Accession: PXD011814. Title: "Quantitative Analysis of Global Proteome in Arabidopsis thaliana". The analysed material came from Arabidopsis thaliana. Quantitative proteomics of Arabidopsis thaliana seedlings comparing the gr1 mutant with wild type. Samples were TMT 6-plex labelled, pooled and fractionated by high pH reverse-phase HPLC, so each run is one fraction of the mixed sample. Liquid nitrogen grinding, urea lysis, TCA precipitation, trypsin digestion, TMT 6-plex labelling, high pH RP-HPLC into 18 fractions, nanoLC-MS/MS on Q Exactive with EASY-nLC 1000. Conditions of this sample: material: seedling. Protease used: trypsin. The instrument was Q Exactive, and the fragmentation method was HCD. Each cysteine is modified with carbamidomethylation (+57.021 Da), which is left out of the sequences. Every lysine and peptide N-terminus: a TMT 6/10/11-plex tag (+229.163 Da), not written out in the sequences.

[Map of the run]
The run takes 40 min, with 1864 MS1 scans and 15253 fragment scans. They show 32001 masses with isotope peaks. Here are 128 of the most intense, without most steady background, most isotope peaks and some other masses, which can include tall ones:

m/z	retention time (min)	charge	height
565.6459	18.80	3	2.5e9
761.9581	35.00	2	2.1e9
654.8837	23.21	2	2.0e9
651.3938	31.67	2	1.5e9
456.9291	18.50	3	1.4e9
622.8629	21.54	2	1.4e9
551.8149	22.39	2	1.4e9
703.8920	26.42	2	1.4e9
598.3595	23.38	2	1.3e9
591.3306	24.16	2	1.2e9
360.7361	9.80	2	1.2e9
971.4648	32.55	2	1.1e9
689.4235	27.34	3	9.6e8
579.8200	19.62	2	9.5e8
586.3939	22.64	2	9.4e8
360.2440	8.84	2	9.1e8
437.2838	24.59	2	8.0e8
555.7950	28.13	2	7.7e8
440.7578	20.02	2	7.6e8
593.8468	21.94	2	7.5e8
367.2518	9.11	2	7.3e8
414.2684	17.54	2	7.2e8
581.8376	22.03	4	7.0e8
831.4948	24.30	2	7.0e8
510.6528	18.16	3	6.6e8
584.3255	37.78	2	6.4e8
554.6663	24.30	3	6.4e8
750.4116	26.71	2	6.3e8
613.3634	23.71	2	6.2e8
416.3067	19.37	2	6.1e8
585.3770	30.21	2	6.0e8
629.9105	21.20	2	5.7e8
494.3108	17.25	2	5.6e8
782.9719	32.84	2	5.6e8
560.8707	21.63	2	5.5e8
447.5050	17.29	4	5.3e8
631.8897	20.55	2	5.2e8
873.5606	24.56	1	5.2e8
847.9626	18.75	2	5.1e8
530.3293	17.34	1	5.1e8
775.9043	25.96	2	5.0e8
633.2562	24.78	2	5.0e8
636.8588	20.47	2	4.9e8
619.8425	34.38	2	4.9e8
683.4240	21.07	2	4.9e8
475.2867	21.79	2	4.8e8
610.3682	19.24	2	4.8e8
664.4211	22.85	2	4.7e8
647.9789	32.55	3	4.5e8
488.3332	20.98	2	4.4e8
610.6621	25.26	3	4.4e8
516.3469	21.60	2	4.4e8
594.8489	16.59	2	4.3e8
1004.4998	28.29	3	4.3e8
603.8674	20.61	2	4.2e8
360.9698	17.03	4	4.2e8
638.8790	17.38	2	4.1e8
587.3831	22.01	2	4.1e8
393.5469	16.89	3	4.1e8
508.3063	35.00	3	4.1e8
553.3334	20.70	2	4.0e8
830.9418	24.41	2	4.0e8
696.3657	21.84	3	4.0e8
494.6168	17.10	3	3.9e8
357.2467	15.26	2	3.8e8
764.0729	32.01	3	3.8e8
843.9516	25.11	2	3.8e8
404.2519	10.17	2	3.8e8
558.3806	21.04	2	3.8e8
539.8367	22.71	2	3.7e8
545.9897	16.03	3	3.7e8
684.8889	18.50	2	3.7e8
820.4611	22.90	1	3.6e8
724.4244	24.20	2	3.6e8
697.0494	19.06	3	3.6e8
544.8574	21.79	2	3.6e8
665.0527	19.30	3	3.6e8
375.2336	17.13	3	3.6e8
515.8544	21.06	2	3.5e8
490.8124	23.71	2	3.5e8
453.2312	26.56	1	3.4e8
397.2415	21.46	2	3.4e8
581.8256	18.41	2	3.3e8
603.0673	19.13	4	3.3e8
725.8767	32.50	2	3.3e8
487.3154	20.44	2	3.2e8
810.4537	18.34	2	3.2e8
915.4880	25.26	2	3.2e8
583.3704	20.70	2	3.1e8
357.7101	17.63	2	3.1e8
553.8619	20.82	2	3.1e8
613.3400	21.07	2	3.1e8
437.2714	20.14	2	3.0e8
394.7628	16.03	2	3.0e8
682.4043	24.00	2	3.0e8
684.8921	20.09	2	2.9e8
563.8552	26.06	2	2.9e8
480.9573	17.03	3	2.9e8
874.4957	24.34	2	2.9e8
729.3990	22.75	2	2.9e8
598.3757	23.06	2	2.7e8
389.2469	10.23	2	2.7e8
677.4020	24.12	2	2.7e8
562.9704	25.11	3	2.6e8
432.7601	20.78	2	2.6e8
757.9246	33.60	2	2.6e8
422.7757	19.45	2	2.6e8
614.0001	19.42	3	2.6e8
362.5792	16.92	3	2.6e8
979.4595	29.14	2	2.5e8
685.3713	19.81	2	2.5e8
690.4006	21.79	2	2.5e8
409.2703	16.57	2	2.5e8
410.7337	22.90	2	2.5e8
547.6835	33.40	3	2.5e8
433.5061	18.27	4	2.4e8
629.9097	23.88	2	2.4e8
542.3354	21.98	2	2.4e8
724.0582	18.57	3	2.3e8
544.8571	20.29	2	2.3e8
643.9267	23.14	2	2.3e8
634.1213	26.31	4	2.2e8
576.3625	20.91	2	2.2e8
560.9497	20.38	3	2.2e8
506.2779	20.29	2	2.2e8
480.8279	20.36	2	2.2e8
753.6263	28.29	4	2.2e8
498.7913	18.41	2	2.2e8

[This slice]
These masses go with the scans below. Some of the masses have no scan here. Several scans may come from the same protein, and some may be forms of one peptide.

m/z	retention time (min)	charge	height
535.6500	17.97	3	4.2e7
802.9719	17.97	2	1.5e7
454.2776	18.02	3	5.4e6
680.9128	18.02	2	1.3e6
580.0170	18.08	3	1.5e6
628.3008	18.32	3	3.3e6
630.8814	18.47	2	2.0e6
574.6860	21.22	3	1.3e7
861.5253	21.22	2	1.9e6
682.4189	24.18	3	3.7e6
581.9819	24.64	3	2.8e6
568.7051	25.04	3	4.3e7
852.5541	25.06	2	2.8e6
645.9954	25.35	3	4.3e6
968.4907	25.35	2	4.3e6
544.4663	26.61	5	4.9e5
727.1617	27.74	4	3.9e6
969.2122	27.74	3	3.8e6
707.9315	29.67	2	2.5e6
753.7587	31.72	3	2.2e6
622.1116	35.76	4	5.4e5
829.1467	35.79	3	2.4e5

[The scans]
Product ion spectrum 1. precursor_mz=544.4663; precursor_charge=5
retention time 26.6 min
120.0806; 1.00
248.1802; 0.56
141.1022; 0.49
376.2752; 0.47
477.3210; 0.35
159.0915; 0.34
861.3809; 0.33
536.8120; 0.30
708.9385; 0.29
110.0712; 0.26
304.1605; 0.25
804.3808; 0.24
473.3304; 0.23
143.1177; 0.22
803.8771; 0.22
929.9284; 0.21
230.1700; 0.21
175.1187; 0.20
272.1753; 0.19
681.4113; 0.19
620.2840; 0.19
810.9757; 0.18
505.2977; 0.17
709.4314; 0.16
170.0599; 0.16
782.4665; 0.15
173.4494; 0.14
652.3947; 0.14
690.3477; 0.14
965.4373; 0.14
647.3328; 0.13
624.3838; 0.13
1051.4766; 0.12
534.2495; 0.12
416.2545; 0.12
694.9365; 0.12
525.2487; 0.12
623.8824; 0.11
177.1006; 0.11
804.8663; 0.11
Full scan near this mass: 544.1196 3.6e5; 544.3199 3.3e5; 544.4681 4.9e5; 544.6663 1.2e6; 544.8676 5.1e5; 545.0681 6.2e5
Proposed peptide: unassigned

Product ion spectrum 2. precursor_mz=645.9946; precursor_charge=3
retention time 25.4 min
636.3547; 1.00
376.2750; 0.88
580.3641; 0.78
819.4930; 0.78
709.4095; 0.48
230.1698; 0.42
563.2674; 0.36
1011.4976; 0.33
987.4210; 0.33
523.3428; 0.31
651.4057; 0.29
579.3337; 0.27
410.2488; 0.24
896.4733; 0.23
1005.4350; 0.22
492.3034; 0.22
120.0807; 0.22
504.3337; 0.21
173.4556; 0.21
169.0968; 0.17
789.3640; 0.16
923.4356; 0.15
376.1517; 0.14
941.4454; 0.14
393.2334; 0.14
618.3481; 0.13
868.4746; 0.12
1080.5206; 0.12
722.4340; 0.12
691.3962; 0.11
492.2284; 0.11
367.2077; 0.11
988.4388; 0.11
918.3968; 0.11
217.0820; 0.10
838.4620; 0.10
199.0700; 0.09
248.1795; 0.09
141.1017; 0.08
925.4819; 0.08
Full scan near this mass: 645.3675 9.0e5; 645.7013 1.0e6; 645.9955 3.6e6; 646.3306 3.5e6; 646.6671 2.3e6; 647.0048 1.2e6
Proposed peptide: YVSGPYDSEEGFK
Probability correct: 0.99
Source protein: Glucose-6-phosphate 1-dehydrogenase 5, cytoplasmic (G6PD5, Q9LK23)
Interpreted peaks: 636.3547 -> b4, 376.2750 -> y1, 580.3641 -> y3, 709.4095 -> y4, 230.1698 -> cleaved tag, 1011.4976 -> b7, 523.3428 -> y2, 579.3337 -> b3, 896.4733 -> b6, 492.3034 -> b2, 120.0807 -> immonium F, 376.1517 -> int(PYD), 393.2334 -> b1, 618.3481 -> b4-H2O, 868.4746 -> a6, 1080.5206 -> b8-H2O, 691.3962 -> y4-H2O, 217.0820 -> int(SE), 199.0700 -> int(SE-H2O), 925.4819 -> y6

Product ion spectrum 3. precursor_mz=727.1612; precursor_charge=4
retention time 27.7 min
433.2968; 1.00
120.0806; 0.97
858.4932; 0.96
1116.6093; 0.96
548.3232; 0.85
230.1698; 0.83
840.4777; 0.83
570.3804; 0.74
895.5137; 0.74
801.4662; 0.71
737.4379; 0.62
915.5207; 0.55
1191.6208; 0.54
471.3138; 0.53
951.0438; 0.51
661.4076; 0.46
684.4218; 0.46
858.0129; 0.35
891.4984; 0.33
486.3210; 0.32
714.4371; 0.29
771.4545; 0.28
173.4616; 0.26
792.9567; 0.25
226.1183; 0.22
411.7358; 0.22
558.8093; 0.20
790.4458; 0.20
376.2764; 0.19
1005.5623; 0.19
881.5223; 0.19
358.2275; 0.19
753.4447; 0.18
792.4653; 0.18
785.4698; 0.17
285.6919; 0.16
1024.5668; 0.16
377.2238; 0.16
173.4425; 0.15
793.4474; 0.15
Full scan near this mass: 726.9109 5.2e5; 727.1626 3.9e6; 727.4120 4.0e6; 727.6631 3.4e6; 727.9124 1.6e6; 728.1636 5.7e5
Proposed peptide: QLVNSSFADLQKPQTELDGK
Probability correct: 0.99
Source protein: Delta-1-pyrroline-5-carboxylate synthase A (P5CSA, P54887)
Interpreted peaks: 433.2968 -> y2, 120.0806 -> immonium F, 858.4932 -> b6, 1116.6093 -> y8, 548.3232 -> y3, 230.1698 -> cleaved tag, 840.4777 -> b6-H2O, 570.3804 -> b3, 895.5137 -> b12++, 801.4662 -> y10++, 737.4379 -> y9++, 915.5207 -> y12++, 1191.6208 -> b9, 471.3138 -> b2, 951.0438 -> y13++, 661.4076 -> y4, 684.4218 -> b4, 858.0129 -> y11++, 891.4984 -> y6, 486.3210 -> int(QK), 714.4371 -> int(DLQK), 771.4545 -> b5, 792.9567 -> y10-NH3++, 226.1183 -> int(PQ), 558.8093 -> y8++, 790.4458 -> y5, 376.2764 -> y1, 1005.5623 -> b7, 358.2275 -> b1, 753.4447 -> b5-H2O, 792.4653 -> y10-H2O++, 1024.5668 -> y14++

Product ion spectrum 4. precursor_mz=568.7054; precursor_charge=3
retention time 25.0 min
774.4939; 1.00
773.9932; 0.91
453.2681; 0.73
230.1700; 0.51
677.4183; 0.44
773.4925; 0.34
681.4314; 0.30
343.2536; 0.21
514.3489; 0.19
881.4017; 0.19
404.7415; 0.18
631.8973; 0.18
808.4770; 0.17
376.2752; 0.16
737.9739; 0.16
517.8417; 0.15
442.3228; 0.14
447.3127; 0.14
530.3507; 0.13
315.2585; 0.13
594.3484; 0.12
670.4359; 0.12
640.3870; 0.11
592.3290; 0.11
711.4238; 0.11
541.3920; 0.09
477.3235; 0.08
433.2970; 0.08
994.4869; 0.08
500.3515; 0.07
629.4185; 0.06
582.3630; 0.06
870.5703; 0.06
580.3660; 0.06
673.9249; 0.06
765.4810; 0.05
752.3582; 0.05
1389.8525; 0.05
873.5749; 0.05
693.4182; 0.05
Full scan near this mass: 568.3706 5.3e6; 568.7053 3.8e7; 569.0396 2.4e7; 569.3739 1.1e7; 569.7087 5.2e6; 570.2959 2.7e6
Proposed peptide: IVVEKPFGK
Probability correct: 0.99
Source protein: Glucose-6-phosphate 1-dehydrogenase 5, cytoplasmic (G6PD5, Q9LK23) (or a close relative)
Interpreted peaks: 230.1700 -> cleaved tag, 677.4183 -> y4, 681.4314 -> y8++, 343.2536 -> b1, 514.3489 -> b5++, 631.8973 -> y7++, 376.2752 -> y1, 517.8417 -> y5++, 442.3228 -> b2, 315.2585 -> a1, 670.4359 -> b4, 541.3920 -> b3, 433.2970 -> y2, 582.3630 -> y6++, 580.3660 -> y3

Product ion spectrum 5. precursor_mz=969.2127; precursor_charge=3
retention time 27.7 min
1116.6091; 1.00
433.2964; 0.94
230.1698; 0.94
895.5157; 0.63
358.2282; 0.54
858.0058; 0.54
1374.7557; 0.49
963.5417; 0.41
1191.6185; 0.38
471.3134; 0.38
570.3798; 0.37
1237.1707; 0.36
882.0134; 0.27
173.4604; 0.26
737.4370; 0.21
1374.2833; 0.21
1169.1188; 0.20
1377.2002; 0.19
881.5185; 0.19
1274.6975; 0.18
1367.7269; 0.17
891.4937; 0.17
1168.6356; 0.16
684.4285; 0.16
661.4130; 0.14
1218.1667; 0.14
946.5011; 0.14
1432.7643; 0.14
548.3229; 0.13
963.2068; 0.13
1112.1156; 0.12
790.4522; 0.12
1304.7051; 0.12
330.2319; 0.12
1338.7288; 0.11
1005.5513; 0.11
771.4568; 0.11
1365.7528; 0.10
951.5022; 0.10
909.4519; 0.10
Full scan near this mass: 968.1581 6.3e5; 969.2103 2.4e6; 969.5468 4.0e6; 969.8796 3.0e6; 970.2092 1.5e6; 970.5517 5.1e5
The same neutral mass as scan 3, at another charge and at about the same time. Shared peaks include that scan's y2, y3, y4, y5, y6, y8, y9++ and y11++.
Proposed peptide: QLVNSSFADLQKPQTELDGK
Probability correct: 0.99
Source protein: Delta-1-pyrroline-5-carboxylate synthase A (P5CSA, P54887)
Interpreted peaks: 1116.6091 -> y8, 433.2964 -> y2, 230.1698 -> cleaved tag, 895.5157 -> b12++, 358.2282 -> b1, 858.0058 -> y11++, 963.5417 -> precursor-NH3+++, 1191.6185 -> b9, 471.3134 -> b2, 570.3798 -> b3, 1237.1707 -> b18++, 737.4370 -> y9++, 1274.6975 -> y19++, 891.4937 -> y6, 1168.6356 -> y17++, 684.4285 -> b4, 661.4130 -> y4, 1218.1667 -> y18++, 1432.7643 -> b11, 548.3229 -> y3, 963.2068 -> precursor-H2O+++, 790.4522 -> y5, 1304.7051 -> b10, 330.2319 -> a1, 1005.5513 -> b7, 771.4568 -> b5

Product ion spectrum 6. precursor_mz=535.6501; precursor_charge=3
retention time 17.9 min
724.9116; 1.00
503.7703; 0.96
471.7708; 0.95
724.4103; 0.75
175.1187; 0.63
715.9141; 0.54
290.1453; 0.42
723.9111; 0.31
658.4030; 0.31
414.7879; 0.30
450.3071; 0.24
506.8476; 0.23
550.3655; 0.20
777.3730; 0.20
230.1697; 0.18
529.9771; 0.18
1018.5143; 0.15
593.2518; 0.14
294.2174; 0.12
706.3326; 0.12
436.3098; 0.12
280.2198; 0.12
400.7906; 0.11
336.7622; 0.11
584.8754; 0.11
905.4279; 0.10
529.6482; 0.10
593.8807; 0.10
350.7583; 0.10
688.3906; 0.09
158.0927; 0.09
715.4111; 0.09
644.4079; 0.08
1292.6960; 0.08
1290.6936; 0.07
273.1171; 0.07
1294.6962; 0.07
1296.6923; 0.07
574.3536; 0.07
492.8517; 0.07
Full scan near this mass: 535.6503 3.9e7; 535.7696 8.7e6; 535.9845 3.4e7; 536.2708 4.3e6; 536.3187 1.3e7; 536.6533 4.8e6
Proposed peptide: KLQALSSEDR
Probability correct: 0.99
Source protein: Delta-1-pyrroline-5-carboxylate synthase A (P5CSA, P54887) (or a close relative)
Interpreted peaks: 175.1187 -> y1, 715.9141 -> b9++, 290.1453 -> y2, 658.4030 -> b8++, 414.7879 -> b3++, 450.3071 -> b4++, 506.8476 -> b5++, 550.3655 -> b6++, 777.3730 -> y7, 230.1697 -> cleaved tag, 529.9771 -> precursor-NH3+++, 1018.5143 -> y9, 593.2518 -> y5, 294.2174 -> b1++, 706.3326 -> y6, 584.8754 -> b7-H2O++, 905.4279 -> y8, 529.6482 -> precursor-H2O+++, 593.8807 -> b7++, 350.7583 -> b2++, 158.0927 -> y1-NH3, 273.1171 -> y2-NH3

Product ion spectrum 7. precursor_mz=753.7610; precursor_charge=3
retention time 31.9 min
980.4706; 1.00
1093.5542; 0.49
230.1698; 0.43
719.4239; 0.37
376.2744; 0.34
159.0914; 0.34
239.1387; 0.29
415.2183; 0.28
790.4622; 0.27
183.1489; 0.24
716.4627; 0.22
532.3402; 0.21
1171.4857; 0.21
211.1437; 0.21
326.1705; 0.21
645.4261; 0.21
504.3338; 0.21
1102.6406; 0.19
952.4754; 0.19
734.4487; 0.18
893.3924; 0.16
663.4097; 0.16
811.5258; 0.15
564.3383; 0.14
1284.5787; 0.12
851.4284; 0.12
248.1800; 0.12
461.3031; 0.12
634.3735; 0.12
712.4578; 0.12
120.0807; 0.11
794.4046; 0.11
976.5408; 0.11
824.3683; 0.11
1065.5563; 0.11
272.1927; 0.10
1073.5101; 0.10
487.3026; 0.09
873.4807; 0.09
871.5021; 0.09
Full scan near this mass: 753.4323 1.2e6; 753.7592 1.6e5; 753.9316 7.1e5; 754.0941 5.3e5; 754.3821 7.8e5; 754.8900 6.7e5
Proposed peptide: GVNLVVYEGEVHAVMGK
Probability correct: 0.90
Source protein: ABC transporter I family member 6, chloroplastic (ABCI6, Q9CAF5)
Interpreted peaks: 230.1698 -> cleaved tag, 376.2744 -> y1, 734.4487 -> y5, 663.4097 -> y4, 811.5258 -> b6, 564.3383 -> y3, 712.4578 -> b5, 871.5021 -> y6

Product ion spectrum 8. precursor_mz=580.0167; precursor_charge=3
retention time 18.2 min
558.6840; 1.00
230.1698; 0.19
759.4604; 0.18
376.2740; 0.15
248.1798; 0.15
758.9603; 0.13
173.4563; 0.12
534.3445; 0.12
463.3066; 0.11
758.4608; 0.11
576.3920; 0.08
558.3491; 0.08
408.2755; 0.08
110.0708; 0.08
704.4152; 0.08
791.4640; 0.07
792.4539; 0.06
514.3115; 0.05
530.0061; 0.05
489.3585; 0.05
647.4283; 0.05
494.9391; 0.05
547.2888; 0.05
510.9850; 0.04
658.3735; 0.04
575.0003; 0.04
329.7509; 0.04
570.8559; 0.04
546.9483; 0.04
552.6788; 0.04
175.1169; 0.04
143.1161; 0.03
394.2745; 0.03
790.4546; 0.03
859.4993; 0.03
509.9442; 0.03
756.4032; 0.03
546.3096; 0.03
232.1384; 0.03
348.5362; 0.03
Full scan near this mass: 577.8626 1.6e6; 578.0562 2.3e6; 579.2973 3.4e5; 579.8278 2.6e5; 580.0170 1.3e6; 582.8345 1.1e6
Proposed peptide: KVEM[Oxidation]ELGTK
Probability correct: 0.90
Source protein: Succinate dehydrogenase subunit 5, mitochondrial (SDH5, Q9SX77)
Interpreted peaks: 558.6840 -> precursor-CH4SO+++, 230.1698 -> cleaved tag, 376.2740 -> y1, 534.3445 -> y3, 758.4608 -> y5-H2O, 408.2755 -> b3++, 647.4283 -> y4, 546.3096 -> b5++

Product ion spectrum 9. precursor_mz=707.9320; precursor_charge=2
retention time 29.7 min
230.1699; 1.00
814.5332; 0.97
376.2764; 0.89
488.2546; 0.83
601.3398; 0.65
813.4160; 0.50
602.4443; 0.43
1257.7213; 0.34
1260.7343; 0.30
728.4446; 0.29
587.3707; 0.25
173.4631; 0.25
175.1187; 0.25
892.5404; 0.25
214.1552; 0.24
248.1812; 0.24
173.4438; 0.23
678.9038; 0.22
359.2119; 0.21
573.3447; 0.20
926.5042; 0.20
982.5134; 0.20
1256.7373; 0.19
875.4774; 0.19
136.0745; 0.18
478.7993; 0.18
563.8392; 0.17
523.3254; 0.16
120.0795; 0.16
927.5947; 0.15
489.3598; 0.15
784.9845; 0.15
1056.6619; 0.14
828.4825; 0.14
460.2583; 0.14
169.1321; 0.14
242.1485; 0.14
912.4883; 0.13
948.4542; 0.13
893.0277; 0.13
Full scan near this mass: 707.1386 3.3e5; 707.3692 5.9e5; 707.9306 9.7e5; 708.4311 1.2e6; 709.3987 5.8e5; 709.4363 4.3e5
Proposed peptide: EEIPDLLK
Probability correct: 0.99
Source protein: Delta-1-pyrroline-5-carboxylate synthase A (P5CSA, P54887) (or a close relative)
Interpreted peaks: 230.1699 -> cleaved tag, 814.5332 -> y5, 376.2764 -> y1, 488.2546 -> b2, 601.3398 -> b3, 813.4160 -> b5, 602.4443 -> y3, 359.2119 -> b1, 573.3447 -> a3, 926.5042 -> b6, 489.3598 -> y2, 1056.6619 -> y7, 460.2583 -> a2

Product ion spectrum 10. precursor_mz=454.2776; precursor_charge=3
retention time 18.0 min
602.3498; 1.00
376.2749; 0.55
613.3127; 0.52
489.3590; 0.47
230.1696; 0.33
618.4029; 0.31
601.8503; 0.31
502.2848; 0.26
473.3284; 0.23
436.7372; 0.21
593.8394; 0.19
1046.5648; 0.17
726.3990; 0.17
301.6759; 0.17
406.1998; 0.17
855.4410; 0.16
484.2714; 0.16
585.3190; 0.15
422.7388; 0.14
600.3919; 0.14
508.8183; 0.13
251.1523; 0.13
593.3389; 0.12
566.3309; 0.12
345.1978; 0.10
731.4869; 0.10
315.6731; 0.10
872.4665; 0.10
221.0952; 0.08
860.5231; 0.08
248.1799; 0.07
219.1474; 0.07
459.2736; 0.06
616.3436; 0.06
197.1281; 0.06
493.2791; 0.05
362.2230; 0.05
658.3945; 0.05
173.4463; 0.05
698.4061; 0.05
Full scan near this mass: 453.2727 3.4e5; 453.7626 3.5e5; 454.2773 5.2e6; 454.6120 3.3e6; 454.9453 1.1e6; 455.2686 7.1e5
Proposed peptide: DREIELK
Probability correct: 0.99
Source protein: Chaperone protein ClpC2, chloroplastic (CLPC2, Q9SXJ7)
Interpreted peaks: 602.3498 -> a3, 376.2749 -> y1, 613.3127 -> b3-NH3, 489.3590 -> y2, 230.1696 -> cleaved tag, 618.4029 -> y3, 436.7372 -> b5++, 726.3990 -> b4-NH3, 855.4410 -> b5-NH3, 484.2714 -> b2-NH3, 600.3919 -> y3-H2O, 508.8183 -> y6++, 251.1523 -> b2++, 345.1978 -> b1, 731.4869 -> y4, 315.6731 -> b3++, 872.4665 -> b5, 860.5231 -> y5, 493.2791 -> b6++

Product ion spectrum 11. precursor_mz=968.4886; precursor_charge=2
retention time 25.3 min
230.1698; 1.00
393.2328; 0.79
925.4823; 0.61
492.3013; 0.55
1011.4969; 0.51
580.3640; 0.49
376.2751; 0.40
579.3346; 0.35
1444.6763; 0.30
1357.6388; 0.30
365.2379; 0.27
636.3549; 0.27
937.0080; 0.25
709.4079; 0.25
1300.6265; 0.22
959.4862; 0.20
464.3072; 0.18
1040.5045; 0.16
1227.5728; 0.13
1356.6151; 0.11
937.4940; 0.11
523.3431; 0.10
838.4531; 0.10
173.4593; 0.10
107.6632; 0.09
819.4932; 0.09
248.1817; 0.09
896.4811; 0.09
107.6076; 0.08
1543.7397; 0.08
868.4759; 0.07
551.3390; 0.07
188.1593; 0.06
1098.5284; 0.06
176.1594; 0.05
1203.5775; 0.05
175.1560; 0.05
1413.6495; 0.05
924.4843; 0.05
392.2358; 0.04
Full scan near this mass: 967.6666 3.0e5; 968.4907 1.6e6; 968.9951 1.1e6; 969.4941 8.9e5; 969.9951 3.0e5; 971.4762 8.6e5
The same neutral mass as scan 2, at another charge and at about the same time. Recurring here: scan 2's b3, b4, b7, y1, y2, y3, y4 and y6.
Proposed peptide: YVSGPYDSEEGFK
Probability correct: 0.99
Source protein: Glucose-6-phosphate 1-dehydrogenase 5, cytoplasmic (G6PD5, Q9LK23)
Interpreted peaks: 230.1698 -> cleaved tag, 393.2328 -> b1, 925.4823 -> y6, 492.3013 -> b2, 1011.4969 -> b7, 580.3640 -> y3, 376.2751 -> y1, 579.3346 -> b3, 1444.6763 -> y11, 1357.6388 -> y10, 365.2379 -> a1, 636.3549 -> b4, 709.4079 -> y4, 1300.6265 -> y9, 959.4862 -> precursor-H2O++, 464.3072 -> a2, 1040.5045 -> y7, 1227.5728 -> b9, 1356.6151 -> b10, 523.3431 -> y2, 838.4531 -> y5, 1543.7397 -> y12, 551.3390 -> a3, 1098.5284 -> b8, 1203.5775 -> y8

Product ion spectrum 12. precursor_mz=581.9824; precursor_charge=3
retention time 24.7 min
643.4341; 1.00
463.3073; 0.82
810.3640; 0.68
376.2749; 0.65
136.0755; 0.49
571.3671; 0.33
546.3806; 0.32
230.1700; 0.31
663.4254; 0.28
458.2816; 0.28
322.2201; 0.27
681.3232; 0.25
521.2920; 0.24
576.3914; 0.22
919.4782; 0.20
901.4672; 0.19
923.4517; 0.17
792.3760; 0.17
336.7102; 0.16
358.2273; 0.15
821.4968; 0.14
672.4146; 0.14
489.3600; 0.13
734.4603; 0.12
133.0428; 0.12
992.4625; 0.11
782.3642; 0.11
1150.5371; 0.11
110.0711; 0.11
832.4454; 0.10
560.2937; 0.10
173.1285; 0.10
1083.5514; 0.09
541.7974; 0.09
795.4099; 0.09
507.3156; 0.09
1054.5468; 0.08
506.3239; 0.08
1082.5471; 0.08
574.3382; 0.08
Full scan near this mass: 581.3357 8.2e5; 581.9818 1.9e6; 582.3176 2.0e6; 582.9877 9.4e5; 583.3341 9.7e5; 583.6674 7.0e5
Proposed peptide: QYCELSASLSK
Probability correct: 0.99
Source protein: Vesicle transport v-SNARE 11 (VTI11, Q9SEL6)
Interpreted peaks: 463.3073 -> y2, 810.3640 -> b4, 376.2749 -> y1, 136.0755 -> immonium Y, 230.1700 -> cleaved tag, 663.4254 -> y4, 681.3232 -> b3, 521.2920 -> b2, 576.3914 -> y3, 923.4517 -> b5, 358.2273 -> b1, 821.4968 -> y6, 734.4603 -> y5, 133.0428 -> immonium C(cam), 992.4625 -> b6-H2O, 782.3642 -> a4, 1150.5371 -> b8-H2O

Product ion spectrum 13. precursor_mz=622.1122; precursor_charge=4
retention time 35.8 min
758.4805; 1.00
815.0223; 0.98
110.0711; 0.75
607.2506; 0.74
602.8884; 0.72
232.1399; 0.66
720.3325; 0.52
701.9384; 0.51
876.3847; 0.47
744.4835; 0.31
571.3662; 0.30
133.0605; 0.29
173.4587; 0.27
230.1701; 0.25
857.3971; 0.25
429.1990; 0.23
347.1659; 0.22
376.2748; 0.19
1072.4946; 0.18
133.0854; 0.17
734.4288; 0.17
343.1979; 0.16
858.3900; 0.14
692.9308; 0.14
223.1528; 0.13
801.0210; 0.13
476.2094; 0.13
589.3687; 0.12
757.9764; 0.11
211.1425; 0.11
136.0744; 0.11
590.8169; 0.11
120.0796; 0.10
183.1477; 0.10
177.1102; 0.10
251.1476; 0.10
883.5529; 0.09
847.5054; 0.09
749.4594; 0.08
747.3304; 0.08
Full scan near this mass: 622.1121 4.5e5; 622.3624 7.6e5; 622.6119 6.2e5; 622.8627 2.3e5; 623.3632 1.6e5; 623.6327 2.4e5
Proposed peptide: LLDYIKPTLIHIMEN[Deamidated]GR
Probability correct: 0.99
Source protein: ABC transporter I family member 6, chloroplastic (ABCI6, Q9CAF5)
Interpreted peaks: 758.4805 -> b9++, 815.0223 -> b10++, 110.0711 -> immonium H, 607.2506 -> y5, 602.8884 -> b6++, 232.1399 -> y2, 720.3325 -> y6, 701.9384 -> b8++, 571.3662 -> b3, 230.1701 -> cleaved tag, 857.3971 -> y7, 429.1990 -> y7++, 347.1659 -> y3, 734.4288 -> b4, 692.9308 -> b8-H2O++, 223.1528 -> int(IH-CO), 476.2094 -> y4, 589.3687 -> b11+++, 136.0744 -> immonium Y, 251.1476 -> int(IH), 883.5529 -> b11++, 847.5054 -> b5

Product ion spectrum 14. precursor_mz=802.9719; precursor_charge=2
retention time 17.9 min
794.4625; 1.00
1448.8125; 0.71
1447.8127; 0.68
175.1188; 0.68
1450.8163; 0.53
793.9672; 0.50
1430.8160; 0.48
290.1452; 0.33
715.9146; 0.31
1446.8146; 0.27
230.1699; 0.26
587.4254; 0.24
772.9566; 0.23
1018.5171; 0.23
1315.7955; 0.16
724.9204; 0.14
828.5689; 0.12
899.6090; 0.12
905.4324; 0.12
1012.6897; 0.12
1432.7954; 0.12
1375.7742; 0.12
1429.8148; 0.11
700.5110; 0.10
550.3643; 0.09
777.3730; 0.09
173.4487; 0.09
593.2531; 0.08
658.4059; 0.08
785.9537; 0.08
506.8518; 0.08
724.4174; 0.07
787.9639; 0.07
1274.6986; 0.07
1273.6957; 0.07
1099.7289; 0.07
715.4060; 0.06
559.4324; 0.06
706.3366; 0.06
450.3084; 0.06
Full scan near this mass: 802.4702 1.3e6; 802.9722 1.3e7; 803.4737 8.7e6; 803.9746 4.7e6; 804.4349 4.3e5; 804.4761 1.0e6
Same neutral mass as scan 6, at another charge and at about the same time. The peaks in common include scan 6's b9++, y1, y2, y5, y6, y7, y8 and y9.
Proposed peptide: KLQALSSEDR
Probability correct: 0.99
Source protein: Delta-1-pyrroline-5-carboxylate synthase A (P5CSA, P54887) (or a close relative)
Interpreted peaks: 794.4625 -> precursor-NH3++, 175.1188 -> y1, 793.9672 -> precursor-H2O++, 1430.8160 -> b9, 290.1452 -> y2, 715.9146 -> b9++, 230.1699 -> cleaved tag, 587.4254 -> b1, 1018.5171 -> y9, 1315.7955 -> b8, 828.5689 -> b3, 899.6090 -> b4, 905.4324 -> y8, 1012.6897 -> b5, 700.5110 -> b2, 550.3643 -> b6++, 777.3730 -> y7, 593.2531 -> y5, 658.4059 -> b8++, 506.8518 -> b5++, 1099.7289 -> b6, 559.4324 -> a1, 706.3366 -> y6

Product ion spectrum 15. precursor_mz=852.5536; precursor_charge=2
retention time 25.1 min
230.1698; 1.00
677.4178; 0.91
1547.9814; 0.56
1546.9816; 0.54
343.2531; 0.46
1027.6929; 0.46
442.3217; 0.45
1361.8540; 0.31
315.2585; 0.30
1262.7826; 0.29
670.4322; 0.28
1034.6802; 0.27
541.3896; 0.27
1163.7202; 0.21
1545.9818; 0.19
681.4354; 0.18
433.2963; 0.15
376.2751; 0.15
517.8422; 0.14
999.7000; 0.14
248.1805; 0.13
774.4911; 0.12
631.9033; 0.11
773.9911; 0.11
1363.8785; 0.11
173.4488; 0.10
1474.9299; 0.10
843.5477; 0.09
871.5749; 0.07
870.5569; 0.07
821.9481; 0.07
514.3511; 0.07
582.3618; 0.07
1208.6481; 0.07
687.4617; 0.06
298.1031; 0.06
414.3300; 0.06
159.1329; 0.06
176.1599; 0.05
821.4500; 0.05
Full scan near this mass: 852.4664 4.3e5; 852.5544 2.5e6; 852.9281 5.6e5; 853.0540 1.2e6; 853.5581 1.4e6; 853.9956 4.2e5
The same neutral mass as scan 4, at another charge and at about the same time. The peaks in common include scan 4's b5++, y1, y2, y4, y5++, y6++, y7++ and y8++.
Proposed peptide: IVVEKPFGK
Probability correct: 0.99
Source protein: Glucose-6-phosphate 1-dehydrogenase 5, cytoplasmic (G6PD5, Q9LK23) (or a close relative)
Interpreted peaks: 230.1698 -> cleaved tag, 677.4178 -> y4, 343.2531 -> b1, 1027.6929 -> b5, 442.3217 -> b2, 1361.8540 -> y8, 315.2585 -> a1, 1262.7826 -> y7, 670.4322 -> b4, 1034.6802 -> y5, 541.3896 -> b3, 1163.7202 -> y6, 681.4354 -> y8++, 433.2963 -> y2, 376.2751 -> y1, 517.8422 -> y5++, 999.7000 -> a5, 631.9033 -> y7++, 843.5477 -> precursor-H2O++, 514.3511 -> b5++, 582.3618 -> y6++, 414.3300 -> a2

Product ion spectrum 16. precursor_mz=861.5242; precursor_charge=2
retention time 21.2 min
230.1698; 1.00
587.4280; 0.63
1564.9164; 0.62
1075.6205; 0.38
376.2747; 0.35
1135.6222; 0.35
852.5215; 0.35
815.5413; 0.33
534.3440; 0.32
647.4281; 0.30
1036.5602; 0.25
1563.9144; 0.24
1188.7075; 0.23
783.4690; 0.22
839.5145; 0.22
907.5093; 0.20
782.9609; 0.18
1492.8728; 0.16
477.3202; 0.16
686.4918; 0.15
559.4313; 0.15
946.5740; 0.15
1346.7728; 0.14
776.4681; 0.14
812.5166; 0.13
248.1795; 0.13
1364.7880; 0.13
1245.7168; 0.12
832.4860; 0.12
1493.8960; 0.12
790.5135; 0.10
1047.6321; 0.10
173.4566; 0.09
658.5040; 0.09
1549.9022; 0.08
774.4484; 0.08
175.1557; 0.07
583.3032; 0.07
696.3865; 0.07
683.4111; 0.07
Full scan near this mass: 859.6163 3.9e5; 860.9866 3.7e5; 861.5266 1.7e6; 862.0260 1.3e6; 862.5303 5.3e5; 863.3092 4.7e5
Against scan 8, this peptide measures about 15.99 Da lighter. The peaks in common include that scan's y1, y3 and y4.
Proposed peptide: KVEMELGTK
Probability correct: 0.99
Source protein: Succinate dehydrogenase subunit 5, mitochondrial (SDH5, Q9SX77)
Interpreted peaks: 230.1698 -> cleaved tag, 587.4280 -> b1, 1075.6205 -> b5, 376.2747 -> y1, 1135.6222 -> y8, 852.5215 -> precursor-H2O++, 815.5413 -> b3, 534.3440 -> y3, 647.4281 -> y4, 1036.5602 -> y7, 1188.7075 -> b6, 907.5093 -> y6, 477.3202 -> y2, 686.4918 -> b2, 559.4313 -> a1, 946.5740 -> b4, 1346.7728 -> b8, 776.4681 -> y5, 1245.7168 -> b7, 1047.6321 -> a5, 658.5040 -> a2

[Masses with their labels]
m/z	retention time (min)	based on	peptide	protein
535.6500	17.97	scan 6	KLQALSSEDR	P5CSA (or a close relative)
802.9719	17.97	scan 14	KLQALSSEDR	P5CSA (or a close relative)
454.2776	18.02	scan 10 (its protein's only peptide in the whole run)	DREIELK	CLPC2 (rests on one peptide)
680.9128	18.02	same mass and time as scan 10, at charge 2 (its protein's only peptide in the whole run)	DREIELK	CLPC2 (rests on one peptide)
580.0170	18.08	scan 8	KVEM[Oxidation]ELGTK	SDH5
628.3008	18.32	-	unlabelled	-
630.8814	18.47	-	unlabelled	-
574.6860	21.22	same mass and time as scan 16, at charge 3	KVEMELGTK	SDH5
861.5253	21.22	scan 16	KVEMELGTK	SDH5
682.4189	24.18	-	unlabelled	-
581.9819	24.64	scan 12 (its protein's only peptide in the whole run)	QYCELSASLSK	VTI11 (rests on one peptide)
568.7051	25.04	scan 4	IVVEKPFGK	G6PD5 (or a close relative)
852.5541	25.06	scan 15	IVVEKPFGK	G6PD5 (or a close relative)
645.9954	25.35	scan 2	YVSGPYDSEEGFK	G6PD5
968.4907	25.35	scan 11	YVSGPYDSEEGFK	G6PD5
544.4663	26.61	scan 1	unlabelled	-
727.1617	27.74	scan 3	QLVNSSFADLQKPQTELDGK	P5CSA
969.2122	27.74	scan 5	QLVNSSFADLQKPQTELDGK	P5CSA
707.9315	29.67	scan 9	EEIPDLLK	P5CSA (or a close relative)
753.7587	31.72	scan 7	GVNLVVYEGEVHAVMGK	ABCI6
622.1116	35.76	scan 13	LLDYIKPTLIHIMEN[Deamidated]GR	ABCI6
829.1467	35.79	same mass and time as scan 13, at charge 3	LLDYIKPTLIHIMEN[Deamidated]GR	ABCI6

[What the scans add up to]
- Scans 2, 4, 11 and 15: 2 peptides of Glucose-6-phosphate 1-dehydrogenase 5, cytoplasmic (G6PD5, Q9LK23). These scans cover residues 111-123 and 179-187 of its 516 residues. 1 of the peptides could also come from a close relative.
- Scans 3, 5, 6, 9 and 14: 3 peptides of Delta-1-pyrroline-5-carboxylate synthase A (P5CSA, P54887). These scans cover residues 74-93, 308-317 and 472-479 of its 717 residues. 2 of the peptides could also come from a close relative.
- Scans 7 and 13: 2 peptides of ABC transporter I family member 6, chloroplastic (ABCI6, Q9CAF5). These scans cover residues 111-127 and 299-315 of its 338 residues.